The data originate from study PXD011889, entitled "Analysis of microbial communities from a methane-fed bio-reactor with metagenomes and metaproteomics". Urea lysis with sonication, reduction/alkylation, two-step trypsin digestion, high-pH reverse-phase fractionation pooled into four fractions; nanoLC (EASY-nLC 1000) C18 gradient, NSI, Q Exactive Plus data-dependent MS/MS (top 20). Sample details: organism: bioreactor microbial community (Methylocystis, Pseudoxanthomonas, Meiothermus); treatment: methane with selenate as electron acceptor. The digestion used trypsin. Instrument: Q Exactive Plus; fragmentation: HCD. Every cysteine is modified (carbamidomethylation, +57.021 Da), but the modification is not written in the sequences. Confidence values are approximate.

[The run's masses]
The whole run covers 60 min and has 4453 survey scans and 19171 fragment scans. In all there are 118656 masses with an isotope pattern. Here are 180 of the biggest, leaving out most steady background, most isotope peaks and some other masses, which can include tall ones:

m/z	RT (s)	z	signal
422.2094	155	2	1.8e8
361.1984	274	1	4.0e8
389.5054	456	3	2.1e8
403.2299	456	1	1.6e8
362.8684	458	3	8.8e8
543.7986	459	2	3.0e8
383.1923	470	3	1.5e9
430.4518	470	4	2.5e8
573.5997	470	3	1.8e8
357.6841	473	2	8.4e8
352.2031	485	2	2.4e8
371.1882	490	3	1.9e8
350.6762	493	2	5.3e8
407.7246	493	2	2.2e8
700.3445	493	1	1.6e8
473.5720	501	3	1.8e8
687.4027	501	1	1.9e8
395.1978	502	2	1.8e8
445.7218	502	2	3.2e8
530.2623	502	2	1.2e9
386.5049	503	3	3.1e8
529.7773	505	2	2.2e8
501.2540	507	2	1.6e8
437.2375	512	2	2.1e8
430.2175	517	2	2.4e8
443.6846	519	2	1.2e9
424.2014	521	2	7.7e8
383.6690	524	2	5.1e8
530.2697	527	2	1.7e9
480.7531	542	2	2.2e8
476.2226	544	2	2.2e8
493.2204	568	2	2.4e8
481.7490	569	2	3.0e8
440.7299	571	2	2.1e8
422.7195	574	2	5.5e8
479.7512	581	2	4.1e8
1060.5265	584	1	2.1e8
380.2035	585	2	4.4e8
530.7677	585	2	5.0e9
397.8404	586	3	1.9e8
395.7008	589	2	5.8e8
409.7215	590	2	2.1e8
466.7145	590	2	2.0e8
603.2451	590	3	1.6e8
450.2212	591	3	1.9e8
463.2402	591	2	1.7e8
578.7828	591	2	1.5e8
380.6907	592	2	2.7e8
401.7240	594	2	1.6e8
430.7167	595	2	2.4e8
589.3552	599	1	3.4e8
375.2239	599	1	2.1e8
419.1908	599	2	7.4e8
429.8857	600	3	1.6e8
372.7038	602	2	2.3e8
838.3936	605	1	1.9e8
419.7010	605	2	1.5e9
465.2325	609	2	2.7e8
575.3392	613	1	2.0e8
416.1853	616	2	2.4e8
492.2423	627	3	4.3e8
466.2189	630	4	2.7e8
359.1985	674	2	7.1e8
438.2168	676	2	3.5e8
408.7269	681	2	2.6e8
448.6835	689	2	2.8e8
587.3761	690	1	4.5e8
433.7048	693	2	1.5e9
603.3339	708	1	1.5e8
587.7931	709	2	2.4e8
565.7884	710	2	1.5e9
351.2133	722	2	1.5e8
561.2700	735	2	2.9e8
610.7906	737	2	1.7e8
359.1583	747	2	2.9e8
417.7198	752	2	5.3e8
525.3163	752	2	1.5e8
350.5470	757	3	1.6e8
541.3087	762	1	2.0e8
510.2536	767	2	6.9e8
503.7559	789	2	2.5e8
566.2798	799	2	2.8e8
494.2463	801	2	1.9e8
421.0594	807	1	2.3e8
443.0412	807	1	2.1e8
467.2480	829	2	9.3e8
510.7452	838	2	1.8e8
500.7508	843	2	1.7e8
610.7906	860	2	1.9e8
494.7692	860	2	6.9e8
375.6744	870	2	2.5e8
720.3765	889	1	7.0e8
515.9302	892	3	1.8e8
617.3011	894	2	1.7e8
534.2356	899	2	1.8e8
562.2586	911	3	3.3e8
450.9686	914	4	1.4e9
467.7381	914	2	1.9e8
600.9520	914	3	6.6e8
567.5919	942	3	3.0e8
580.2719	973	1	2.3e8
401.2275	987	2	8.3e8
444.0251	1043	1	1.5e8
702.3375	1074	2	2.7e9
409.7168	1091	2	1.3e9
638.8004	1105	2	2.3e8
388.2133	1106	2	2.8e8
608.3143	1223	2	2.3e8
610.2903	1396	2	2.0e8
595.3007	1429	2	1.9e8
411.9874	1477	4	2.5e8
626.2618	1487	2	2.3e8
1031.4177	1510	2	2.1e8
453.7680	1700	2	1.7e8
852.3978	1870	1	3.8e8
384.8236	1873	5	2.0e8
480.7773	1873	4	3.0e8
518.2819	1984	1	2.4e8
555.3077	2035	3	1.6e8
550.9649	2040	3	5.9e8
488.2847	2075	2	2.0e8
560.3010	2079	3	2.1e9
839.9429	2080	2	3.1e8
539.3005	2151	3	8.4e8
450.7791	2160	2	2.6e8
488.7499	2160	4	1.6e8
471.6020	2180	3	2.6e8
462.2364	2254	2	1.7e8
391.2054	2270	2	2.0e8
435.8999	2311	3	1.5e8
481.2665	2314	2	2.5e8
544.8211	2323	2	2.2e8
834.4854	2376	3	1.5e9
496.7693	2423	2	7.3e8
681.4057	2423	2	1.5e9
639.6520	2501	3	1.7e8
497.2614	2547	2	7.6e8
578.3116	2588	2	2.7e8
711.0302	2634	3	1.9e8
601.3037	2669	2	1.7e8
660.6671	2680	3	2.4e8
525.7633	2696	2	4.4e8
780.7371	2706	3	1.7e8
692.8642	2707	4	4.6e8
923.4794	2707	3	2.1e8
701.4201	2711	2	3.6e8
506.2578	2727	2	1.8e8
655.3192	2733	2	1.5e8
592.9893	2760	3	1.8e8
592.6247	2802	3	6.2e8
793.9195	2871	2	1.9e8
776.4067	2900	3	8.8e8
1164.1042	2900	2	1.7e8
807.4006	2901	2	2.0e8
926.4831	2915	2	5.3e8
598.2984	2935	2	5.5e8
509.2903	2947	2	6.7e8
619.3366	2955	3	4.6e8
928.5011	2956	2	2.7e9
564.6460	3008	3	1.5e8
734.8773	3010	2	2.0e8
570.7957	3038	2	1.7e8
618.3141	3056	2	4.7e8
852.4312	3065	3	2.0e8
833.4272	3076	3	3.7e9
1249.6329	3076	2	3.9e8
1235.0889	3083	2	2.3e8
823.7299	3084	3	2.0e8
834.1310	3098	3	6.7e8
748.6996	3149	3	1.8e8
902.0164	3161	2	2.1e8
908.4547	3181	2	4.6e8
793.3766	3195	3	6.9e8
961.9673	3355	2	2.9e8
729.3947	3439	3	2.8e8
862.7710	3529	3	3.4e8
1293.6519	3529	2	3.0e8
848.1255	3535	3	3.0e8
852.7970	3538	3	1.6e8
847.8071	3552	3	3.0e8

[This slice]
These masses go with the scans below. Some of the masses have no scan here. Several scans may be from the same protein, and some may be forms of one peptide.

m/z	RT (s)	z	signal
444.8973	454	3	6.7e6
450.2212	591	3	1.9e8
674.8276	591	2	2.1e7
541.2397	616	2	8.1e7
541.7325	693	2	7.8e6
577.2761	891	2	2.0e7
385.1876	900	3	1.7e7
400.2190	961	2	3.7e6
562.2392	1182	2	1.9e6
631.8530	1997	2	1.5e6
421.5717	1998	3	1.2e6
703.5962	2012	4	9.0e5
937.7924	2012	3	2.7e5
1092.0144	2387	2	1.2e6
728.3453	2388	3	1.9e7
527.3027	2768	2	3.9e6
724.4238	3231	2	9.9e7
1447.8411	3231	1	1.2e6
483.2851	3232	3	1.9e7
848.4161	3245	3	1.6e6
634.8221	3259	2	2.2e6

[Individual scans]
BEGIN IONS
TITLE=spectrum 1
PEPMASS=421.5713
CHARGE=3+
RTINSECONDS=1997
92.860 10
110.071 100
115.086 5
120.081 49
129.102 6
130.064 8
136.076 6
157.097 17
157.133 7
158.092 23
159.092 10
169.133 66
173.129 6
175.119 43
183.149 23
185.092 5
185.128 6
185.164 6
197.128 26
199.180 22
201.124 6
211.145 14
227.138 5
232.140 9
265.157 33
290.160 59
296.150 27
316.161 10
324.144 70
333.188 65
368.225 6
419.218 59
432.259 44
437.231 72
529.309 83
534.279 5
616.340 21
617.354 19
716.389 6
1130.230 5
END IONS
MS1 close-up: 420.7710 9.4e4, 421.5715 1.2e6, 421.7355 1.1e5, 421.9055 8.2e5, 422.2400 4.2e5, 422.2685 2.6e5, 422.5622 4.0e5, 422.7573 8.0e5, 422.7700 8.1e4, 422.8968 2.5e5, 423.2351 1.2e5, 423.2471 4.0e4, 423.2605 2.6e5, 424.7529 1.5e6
ID: HWLPLSPVTGR
Reliability: 99%
Protein: Heme biosynthesis protein HemY (LMG27198_02410, A0A9W6GQU8, Methylocystis echinoides)
Peak assignments:
imm(H)	110.07
internal-SP-CO	157.10
y_1-NH3	158.09
imm(W)	159.09
internal-PV-CO	169.13
internal-LS-CO	173.13
y_1	175.12
internal-LP-CO	183.15
internal-SP	185.09
internal-PV	197.13
internal-LS	201.12
internal-LP	211.15
y_2	232.14
y_5²⁺	265.16
a_2	296.15
y_3-NH3	316.16
b_2	324.14
y_3	333.19
b_3-H2O	419.22
y_4	432.26
b_3	437.23
y_5	529.31
b_4	534.28
y_6	616.34
b_6-H2O	716.39

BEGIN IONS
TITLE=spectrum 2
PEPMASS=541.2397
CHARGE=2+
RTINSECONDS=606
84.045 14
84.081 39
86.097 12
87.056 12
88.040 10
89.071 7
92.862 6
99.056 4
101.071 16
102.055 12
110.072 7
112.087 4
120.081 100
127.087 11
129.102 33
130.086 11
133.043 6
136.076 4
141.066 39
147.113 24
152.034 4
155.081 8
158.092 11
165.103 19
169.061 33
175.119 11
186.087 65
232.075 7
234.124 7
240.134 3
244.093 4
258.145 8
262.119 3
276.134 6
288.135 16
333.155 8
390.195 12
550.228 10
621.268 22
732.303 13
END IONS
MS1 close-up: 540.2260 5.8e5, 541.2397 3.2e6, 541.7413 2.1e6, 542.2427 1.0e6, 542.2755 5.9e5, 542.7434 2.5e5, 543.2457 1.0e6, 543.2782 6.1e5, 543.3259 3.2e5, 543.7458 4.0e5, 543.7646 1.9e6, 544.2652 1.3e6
ID: ANFQACNEK
Reliability: 99%
Protein: Uncharacterized protein (LMG27198_02870, A0A9W6LQ94, Methylocystis echinoides)
Peak assignments:
imm(E-H2O)	84.05
imm(K-NH3)	84.08
imm(N)	87.06
imm(Q)	101.07
imm(E)	102.06
imm(F)	120.08
y_1-H2O	129.10
y_1-NH3	130.09
imm(C(cam))	133.04
y_1	147.11
a_2	158.09
b_2-NH3	169.06
b_2	186.09
internal-AC	232.08
internal-NF-CO	234.12
internal-NE	244.09
y_2-H2O	258.15
internal-NF	262.12
internal-FQ	276.13
b_3	333.16
y_3	390.20
y_4	550.23
y_5	621.27
y_6-NH3	732.30

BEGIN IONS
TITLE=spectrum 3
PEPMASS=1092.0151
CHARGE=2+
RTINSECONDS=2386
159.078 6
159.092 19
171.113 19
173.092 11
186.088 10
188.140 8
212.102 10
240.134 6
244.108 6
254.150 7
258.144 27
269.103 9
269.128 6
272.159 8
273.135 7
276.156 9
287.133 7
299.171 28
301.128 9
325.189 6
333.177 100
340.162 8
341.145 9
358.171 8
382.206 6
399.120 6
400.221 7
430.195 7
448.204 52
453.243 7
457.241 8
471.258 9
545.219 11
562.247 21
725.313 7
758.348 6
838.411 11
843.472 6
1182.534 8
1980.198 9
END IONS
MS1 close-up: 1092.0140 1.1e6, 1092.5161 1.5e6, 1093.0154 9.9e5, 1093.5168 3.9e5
ID: IGQTAVMHYTGWLYNN[Deamidated]GEK
Reliability: 99%
Protein: Peptidyl-prolyl cis-trans isomerase (F7D13_08795, A0ABX6EHS9, Methylocystis rosea)
Peak assignments:
internal-TG	159.08
imm(W)	159.09
b_2	171.11
internal-TA	173.09
internal-GQ	186.09
internal-GW	244.11
internal-TAV-H2O	254.15
y_2-H2O	258.14
internal-TAV	272.16
internal-HY-CO	273.14
y_2	276.16
internal-GQT	287.13
b_3	299.17
internal-HY	301.13
y_3	333.18
internal-GQTA	358.17
b_4-H2O	382.21
b_4	400.22
y_4-H2O	430.20
y_4	448.20
b_5-H2O	453.24
b_5	471.26
y_5-NH3	545.22
y_5	562.25
y_6	725.31
y_10	1182.53

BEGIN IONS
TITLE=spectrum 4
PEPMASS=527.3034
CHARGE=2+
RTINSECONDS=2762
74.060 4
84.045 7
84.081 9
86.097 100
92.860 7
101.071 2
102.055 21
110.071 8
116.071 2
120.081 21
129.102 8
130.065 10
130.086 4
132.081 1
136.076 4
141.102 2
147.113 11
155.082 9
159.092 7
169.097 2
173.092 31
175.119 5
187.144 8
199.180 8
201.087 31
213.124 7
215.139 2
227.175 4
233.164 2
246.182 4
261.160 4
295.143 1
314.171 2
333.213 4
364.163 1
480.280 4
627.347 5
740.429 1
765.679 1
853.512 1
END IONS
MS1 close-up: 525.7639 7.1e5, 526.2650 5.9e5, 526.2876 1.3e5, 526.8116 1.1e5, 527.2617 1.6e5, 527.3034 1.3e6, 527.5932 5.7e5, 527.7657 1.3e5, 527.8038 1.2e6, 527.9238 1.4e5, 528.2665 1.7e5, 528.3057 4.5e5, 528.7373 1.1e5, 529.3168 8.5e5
ID: AEIIFFSVK
Reliability: 99%
Protein: Signal peptidase I (sipF, A0A9W6GWH3, Methylocystis echinoides)
Peak assignments:
imm(E-H2O)	84.05
imm(K-NH3)	84.08
imm(L/I)	86.10
imm(E)	102.06
imm(F)	120.08
y_1-H2O	129.10
y_1-NH3	130.09
y_1	147.11
a_2	173.09
internal-II-CO	199.18
b_2	201.09
internal-II	227.18
internal-IF-CO	233.16
y_2	246.18
internal-IF	261.16
internal-FF	295.14
b_3	314.17
y_3	333.21
y_4	480.28
y_5	627.35
y_6	740.43
y_7	853.51

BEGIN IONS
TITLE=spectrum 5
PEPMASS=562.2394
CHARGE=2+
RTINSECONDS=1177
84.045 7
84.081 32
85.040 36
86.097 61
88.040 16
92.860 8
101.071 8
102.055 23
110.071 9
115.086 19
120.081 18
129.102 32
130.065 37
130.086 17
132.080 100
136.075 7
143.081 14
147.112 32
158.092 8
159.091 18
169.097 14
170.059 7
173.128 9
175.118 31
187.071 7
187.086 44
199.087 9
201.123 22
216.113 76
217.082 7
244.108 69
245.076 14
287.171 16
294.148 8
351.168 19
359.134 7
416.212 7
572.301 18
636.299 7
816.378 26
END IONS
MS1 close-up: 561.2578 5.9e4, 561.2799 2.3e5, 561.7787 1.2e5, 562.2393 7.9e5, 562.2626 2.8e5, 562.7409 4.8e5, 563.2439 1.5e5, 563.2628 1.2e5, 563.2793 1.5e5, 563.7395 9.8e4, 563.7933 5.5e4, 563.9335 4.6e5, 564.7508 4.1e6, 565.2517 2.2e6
ID: GWDEGVEGM[Oxidation]K
Reliability: 99%
Protein: Peptidyl-prolyl cis-trans isomerase (F7D13_08795, A0ABX6EHS9, Methylocystis rosea)
Peak assignments:
imm(E-H2O)	84.05
imm(K-NH3)	84.08
imm(D)	88.04
imm(E)	102.06
y_1-H2O	129.10
y_1-NH3	130.09
y_1	147.11
imm(W)	159.09
a_2	216.11
b_2	244.11
y_3-CH4SO	287.17
y_2	294.15
y_3	351.17
b_3	359.13
y_4-CH4SO	416.21
y_6-CH4SO	572.30
y_6	636.30

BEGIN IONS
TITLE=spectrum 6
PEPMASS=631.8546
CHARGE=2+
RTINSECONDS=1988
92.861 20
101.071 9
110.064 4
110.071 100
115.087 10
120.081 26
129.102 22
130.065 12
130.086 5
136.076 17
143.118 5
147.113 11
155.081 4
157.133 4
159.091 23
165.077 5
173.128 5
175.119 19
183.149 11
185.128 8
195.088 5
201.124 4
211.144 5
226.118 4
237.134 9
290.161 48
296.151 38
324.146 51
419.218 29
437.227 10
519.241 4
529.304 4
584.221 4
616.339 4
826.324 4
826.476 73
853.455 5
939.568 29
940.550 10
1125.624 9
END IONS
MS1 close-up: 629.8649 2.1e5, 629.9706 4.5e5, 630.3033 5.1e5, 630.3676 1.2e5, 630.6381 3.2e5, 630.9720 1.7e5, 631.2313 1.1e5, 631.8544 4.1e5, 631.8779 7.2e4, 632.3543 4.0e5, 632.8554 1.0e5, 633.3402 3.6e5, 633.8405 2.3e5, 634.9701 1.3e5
The same neutral mass as scan 1, at another charge and at about the same time. Shared peaks include that scan's b_2, b_3, y_1, y_5 and y_6.
ID: HWLPLSPVTGR
Reliability: 99%
Protein: Heme biosynthesis protein HemY (LMG27198_02410, A0A9W6GQU8, Methylocystis echinoides)
Peak assignments:
imm(H)	110.07
imm(W)	159.09
internal-LS-CO	173.13
y_1	175.12
internal-LP-CO	183.15
internal-LS	201.12
internal-LP	211.14
a_2	296.15
b_2	324.15
b_3-H2O	419.22
b_3	437.23
y_5	529.30
y_6	616.34
y_8	826.48
y_9	939.57
y_10	1125.62

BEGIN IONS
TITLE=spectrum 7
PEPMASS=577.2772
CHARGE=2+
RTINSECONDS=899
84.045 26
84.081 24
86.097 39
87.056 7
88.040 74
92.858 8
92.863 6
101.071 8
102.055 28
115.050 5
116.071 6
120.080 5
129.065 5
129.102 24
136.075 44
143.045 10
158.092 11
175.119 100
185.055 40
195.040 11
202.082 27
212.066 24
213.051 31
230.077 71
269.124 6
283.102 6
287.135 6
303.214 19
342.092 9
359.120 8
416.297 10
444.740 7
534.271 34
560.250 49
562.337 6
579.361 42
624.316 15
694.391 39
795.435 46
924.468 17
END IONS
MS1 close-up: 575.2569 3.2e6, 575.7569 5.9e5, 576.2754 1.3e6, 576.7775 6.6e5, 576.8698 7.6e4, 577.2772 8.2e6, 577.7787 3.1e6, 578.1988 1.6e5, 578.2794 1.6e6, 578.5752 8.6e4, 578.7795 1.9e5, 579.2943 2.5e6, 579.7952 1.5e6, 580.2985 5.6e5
ID: DNETDYIKR
Reliability: 99%
Protein: Signal peptidase I (sipF, A0A9W6GWH3, Methylocystis echinoides)
Peak assignments:
imm(E-H2O)	84.05
imm(K-NH3)	84.08
imm(L/I)	86.10
imm(N)	87.06
a_1	88.04
imm(E)	102.06
imm(Y)	136.08
y_1-NH3	158.09
y_1	175.12
a_2	202.08
b_2-H2O	212.07
b_2-NH3	213.05
b_2	230.08
y_2	303.21
b_3-NH3	342.09
b_3	359.12
y_3	416.30
y_4-NH3	562.34
y_4	579.36
y_5	694.39
y_6	795.44

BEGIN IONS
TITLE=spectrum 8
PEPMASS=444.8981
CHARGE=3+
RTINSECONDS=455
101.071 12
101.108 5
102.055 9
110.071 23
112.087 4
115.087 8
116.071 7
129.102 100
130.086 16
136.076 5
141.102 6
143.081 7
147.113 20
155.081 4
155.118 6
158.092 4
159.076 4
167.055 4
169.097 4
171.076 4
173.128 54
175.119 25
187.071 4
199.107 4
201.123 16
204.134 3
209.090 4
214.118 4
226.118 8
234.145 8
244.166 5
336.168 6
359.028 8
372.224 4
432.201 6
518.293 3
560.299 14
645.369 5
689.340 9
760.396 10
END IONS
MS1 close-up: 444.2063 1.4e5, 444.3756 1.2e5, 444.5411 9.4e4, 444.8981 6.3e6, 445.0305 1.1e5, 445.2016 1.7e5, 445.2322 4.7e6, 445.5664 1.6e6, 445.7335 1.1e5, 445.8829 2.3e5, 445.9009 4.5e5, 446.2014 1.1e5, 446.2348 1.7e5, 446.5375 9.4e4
ID: KADEDKQAAAASK
Reliability: 70%
Protein: Uncharacterized protein (LMG27198_02870, A0A9W6LQ94, Methylocystis echinoides), if the peptide is right
Peak assignments:
imm(Q)	101.07
a_1	101.11
imm(E)	102.06
y_1-H2O	129.10
y_1-NH3	130.09
y_1	147.11
y_2	234.15
y_6	518.29

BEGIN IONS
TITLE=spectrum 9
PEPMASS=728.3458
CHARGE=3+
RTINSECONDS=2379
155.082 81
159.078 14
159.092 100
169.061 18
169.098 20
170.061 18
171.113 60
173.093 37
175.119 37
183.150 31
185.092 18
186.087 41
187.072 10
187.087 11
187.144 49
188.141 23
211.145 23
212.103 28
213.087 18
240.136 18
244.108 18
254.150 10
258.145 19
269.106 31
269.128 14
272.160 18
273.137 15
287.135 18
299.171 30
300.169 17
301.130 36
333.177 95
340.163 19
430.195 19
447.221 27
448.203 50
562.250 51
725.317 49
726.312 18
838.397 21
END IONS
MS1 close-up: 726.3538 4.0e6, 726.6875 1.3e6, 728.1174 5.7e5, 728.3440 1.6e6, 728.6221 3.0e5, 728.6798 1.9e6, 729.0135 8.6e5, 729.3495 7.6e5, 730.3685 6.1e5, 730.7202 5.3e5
Same neutral mass as scan 3, in a different charge state and at about the same time. Recurring here: scan 3's b_2, b_3, y_3, y_4, y_5 and y_6.
ID: IGQTAVMHYTGWLYNN[Deamidated]GEK
Reliability: 55%
Not ruled out: IGQTAVMHYTGWLYN[Deamidated]NGEK - 35%
Protein: Peptidyl-prolyl cis-trans isomerase (F7D13_08795, A0ABX6EHS9, Methylocystis rosea)
Peak assignments, assuming the first:
internal-TA-H2O	155.08
internal-TG	159.08
imm(W)	159.09
internal-GE-H2O	169.06
b_2	171.11
internal-TA	173.09
internal-GQ	186.09
internal-GE	187.07
internal-GW	244.11
internal-TAV-H2O	254.15
y_2-H2O	258.15
internal-MH	269.11
internal-TAV	272.16
internal-HY-CO	273.14
internal-GQT	287.14
b_3	299.17
internal-WL	300.17
internal-HY	301.13
y_3	333.18
y_4-H2O	430.20
y_4	448.20
y_5	562.25
y_6	725.32
y_7	838.40

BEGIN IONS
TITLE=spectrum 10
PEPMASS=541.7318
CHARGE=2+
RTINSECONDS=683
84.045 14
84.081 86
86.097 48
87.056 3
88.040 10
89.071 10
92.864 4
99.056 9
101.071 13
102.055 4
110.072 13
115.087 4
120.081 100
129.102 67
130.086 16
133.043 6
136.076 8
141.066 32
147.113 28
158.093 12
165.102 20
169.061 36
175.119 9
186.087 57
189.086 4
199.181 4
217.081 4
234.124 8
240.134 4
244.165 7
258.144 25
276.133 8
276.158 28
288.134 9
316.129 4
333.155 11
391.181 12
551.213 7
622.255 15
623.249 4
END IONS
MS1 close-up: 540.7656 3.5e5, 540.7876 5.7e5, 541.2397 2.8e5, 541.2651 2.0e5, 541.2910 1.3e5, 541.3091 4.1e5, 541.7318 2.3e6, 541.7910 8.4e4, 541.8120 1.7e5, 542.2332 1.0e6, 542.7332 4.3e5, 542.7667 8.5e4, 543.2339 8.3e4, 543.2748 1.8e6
Compared with scan 2, the neutral mass is about 0.98 Da heavier. Shared peaks include that scan's b_2, b_3 and y_1. Shifted by that mass: scan 2's y_3 to 391.18, y_4 to 551.21, y_5 to 622.26.
ID: ANFQACN[Deamidated]EK
Reliability: 99%
Protein: Uncharacterized protein (LMG27198_02870, A0A9W6LQ94, Methylocystis echinoides)
Peak assignments:
imm(E-H2O)	84.05
imm(K-NH3)	84.08
imm(N)	87.06
imm(Q)	101.07
imm(E)	102.06
imm(F)	120.08
y_1-H2O	129.10
y_1-NH3	130.09
imm(C(cam))	133.04
y_1	147.11
a_2	158.09
b_2-NH3	169.06
b_2	186.09
y_2-H2O	258.14
internal-FQ	276.13
y_2	276.16
b_3-NH3	316.13
b_3	333.16
y_3	391.18
y_4	551.21
y_5	622.26

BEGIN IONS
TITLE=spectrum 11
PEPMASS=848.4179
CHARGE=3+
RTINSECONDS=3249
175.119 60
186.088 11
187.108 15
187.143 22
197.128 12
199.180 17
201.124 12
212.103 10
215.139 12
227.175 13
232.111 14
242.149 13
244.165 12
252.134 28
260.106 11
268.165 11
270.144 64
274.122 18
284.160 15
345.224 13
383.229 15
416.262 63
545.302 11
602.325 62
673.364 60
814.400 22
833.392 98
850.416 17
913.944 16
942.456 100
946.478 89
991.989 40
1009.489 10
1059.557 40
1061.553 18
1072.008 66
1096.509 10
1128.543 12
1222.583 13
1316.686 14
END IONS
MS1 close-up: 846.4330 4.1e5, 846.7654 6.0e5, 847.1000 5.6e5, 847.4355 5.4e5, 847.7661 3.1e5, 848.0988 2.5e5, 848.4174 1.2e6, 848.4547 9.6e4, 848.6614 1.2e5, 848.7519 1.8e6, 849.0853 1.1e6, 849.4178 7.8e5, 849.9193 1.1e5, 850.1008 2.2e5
ID: no reliable match

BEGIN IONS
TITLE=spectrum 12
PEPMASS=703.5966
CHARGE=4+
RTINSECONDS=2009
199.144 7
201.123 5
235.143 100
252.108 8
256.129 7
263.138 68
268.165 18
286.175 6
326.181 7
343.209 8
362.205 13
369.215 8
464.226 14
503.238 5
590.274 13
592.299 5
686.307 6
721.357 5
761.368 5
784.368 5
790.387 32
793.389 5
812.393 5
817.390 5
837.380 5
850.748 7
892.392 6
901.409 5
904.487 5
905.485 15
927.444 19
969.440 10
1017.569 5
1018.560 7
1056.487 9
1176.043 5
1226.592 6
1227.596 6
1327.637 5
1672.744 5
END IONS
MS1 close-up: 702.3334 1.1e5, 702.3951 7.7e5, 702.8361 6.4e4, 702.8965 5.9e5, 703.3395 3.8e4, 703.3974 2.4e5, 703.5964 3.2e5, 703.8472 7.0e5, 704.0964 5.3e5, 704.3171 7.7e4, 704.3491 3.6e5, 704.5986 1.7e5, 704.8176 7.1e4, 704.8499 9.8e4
ID: VYVVSVLNHQCANTGLEHSLSCPAR
Reliability: 99%
Protein: Uncharacterized protein (EHO51_18110, A0A3G8MA61, Methylocystis rosea)
Peak assignments:
internal-VV	199.14
internal-SL	201.12
a_2	235.14
internal-NH	252.11
b_2	263.14
internal-VVS-H2O	268.17
internal-VVS	286.18
y_3-NH3	326.18
y_3	343.21
b_3	362.21
y_8²⁺	464.23
y_4	503.24
y_5	590.27
y_21³⁺	784.37
y_7	790.39
b_14²⁺	793.39
y_22³⁺	817.39
y_16-NH3²⁺	892.39
y_8	927.44
y_17²⁺	969.44
y_9	1056.49
y_21²⁺	1176.04
y_11	1226.59
y_11 13C	1227.60
y_12	1327.64
y_15	1672.74

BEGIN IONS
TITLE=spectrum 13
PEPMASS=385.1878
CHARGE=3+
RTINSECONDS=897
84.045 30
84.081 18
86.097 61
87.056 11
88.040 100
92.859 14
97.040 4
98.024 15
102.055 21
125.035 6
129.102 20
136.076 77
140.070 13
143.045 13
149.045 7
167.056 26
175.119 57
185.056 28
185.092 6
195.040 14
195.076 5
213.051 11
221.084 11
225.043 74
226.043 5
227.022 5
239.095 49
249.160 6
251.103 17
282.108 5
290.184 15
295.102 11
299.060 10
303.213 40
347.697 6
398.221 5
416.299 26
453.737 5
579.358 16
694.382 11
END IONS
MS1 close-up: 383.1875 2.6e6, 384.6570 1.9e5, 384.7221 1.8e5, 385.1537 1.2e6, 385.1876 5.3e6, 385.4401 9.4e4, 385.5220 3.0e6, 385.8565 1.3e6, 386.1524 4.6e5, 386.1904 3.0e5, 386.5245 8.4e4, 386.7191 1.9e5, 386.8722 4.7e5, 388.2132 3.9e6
Same neutral mass as scan 7, in a different charge state and at about the same time. Shared peaks include that scan's y_1, y_2, y_3, y_4 and y_5.
ID: DNETDYIKR
Reliability: 99%
Protein: Signal peptidase I (sipF, A0A9W6GWH3, Methylocystis echinoides)
Peak assignments:
imm(E-H2O)	84.05
imm(K-NH3)	84.08
imm(L/I)	86.10
imm(N)	87.06
a_1	88.04
imm(E)	102.06
imm(Y)	136.08
y_1	175.12
b_2-NH3	213.05
y_4²⁺	290.18
y_2	303.21
y_5²⁺	347.70
y_6²⁺	398.22
y_3	416.30
y_7-H2O²⁺	453.74
y_4	579.36
y_5	694.38

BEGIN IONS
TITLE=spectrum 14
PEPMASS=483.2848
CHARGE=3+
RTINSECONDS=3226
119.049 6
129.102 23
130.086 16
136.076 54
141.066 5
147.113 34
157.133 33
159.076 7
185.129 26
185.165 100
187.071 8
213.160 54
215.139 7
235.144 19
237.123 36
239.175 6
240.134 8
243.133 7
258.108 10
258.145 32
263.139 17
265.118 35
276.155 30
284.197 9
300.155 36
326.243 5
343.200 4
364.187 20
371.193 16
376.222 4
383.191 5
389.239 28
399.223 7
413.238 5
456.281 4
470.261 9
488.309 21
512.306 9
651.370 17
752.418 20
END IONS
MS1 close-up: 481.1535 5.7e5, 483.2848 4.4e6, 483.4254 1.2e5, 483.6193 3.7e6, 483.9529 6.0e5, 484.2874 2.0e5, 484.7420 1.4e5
ID: LVLADALTYVIEK
Reliability: 99%
Protein: Probable cytosol aminopeptidase (pepA, A0ABX6EDY8, Methylocystis rosea)
Peak assignments:
y_1-H2O	129.10
y_1-NH3	130.09
imm(Y)	136.08
y_1	147.11
internal-LA-CO	157.13
internal-AD-CO	159.08
internal-LA	185.13
a_2	185.17
internal-AD	187.07
b_2	213.16
internal-LT	215.14
internal-YV-CO	235.14
internal-TY-CO	237.12
internal-IE	243.13
internal-ADA	258.11
y_2-H2O	258.15
internal-YV	263.14
internal-TY	265.12
y_2	276.16
internal-VLA	284.20
internal-LAD	300.16
b_3	326.24
internal-TYV	364.19
internal-LADA	371.19
internal-YVI	376.22
y_3	389.24
internal-VLAD	399.22
y_4	488.31
b_5	512.31
y_5	651.37
y_6	752.42

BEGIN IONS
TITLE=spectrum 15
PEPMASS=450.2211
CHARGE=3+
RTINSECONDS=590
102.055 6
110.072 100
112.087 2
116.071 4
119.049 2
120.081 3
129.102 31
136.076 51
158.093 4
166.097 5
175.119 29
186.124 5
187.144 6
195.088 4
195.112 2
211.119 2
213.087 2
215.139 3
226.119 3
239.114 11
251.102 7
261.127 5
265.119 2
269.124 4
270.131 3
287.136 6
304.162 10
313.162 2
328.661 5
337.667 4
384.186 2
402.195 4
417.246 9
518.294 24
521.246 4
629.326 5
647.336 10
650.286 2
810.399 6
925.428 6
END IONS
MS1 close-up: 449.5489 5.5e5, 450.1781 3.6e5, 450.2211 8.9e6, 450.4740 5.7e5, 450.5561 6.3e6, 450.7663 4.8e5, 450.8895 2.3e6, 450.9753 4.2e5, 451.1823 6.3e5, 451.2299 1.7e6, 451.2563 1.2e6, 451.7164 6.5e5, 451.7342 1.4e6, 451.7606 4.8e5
ID: HTGKDYETIER
Reliability: 99%
Protein: ATP-dependent Clp protease proteolytic subunit (clpP, A0A9W6GSI5, Methylocystis echinoides)
Peak assignments:
imm(E)	102.06
imm(H)	110.07
imm(R-NH3)	112.09
imm(Y)	136.08
y_1-NH3	158.09
y_1	175.12
internal-GK	186.12
internal-TI-CO	187.14
a_2	211.12
internal-TI	215.14
b_2	239.11
b_5-H2O²⁺	261.13
b_5²⁺	270.13
y_2-NH3	287.14
y_2	304.16
y_3	417.25
y_4	518.29
b_5-H2O	521.25
y_5-H2O	629.33
y_5	647.34
y_6	810.40
y_7	925.43

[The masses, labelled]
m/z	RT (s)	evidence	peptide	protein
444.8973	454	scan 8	KADEDKQAAAASK (uncertain)	Uncharacterized protein (A0A9W6LQ94), if the peptide is right
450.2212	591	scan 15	HTGKDYETIER	clpP
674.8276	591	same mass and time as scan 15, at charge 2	HTGKDYETIER	clpP
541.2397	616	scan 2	ANFQACNEK	Uncharacterized protein (A0A9W6LQ94)
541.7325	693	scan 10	ANFQACN[Deamidated]EK	Uncharacterized protein (A0A9W6LQ94)
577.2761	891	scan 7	DNETDYIKR	sipF
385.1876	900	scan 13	DNETDYIKR	sipF
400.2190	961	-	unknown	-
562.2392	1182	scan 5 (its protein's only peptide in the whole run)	GWDEGVEGM[Oxidation]K	Peptidyl-prolyl cis-trans isomerase (A0ABX6EHS9) (rests on one peptide)
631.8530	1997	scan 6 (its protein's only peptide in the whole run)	HWLPLSPVTGR	Heme biosynthesis protein HemY (A0A9W6GQU8) (rests on one peptide)
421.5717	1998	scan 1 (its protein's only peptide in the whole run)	HWLPLSPVTGR	Heme biosynthesis protein HemY (A0A9W6GQU8) (rests on one peptide)
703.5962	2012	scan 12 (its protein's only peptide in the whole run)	VYVVSVLNHQCANTGLEHSLSCPAR	Uncharacterized protein (A0A3G8MA61) (rests on one peptide)
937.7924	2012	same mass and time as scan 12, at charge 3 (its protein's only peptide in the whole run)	VYVVSVLNHQCANTGLEHSLSCPAR	Uncharacterized protein (A0A3G8MA61) (rests on one peptide)
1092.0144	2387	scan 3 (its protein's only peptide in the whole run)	IGQTAVMHYTGWLYNN[Deamidated]GEK	Peptidyl-prolyl cis-trans isomerase (A0ABX6EHS9) (rests on one peptide)
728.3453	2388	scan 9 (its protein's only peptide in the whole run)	IGQTAVMHYTGWLYNN[Deamidated]GEK (site uncertain)	Peptidyl-prolyl cis-trans isomerase (A0ABX6EHS9) (rests on one peptide)
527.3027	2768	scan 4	AEIIFFSVK	sipF
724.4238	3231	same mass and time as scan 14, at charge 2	LVLADALTYVIEK	pepA
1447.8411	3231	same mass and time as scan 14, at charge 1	LVLADALTYVIEK	pepA
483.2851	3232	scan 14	LVLADALTYVIEK	pepA
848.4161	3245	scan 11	unknown	-
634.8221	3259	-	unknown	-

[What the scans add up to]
- Scans 3, 5 and 9: 2 peptides of Peptidyl-prolyl cis-trans isomerase (F7D13_08795, A0ABX6EHS9, Methylocystis rosea). These scans cover residues 52-70 and 96-105 of its 145 residues.
- Scans 4, 7 and 13: 2 peptides of Signal peptidase I (sipF, A0A9W6GWH3, Methylocystis echinoides). These scans cover residues 101-109 and 229-237 of its 262 residues.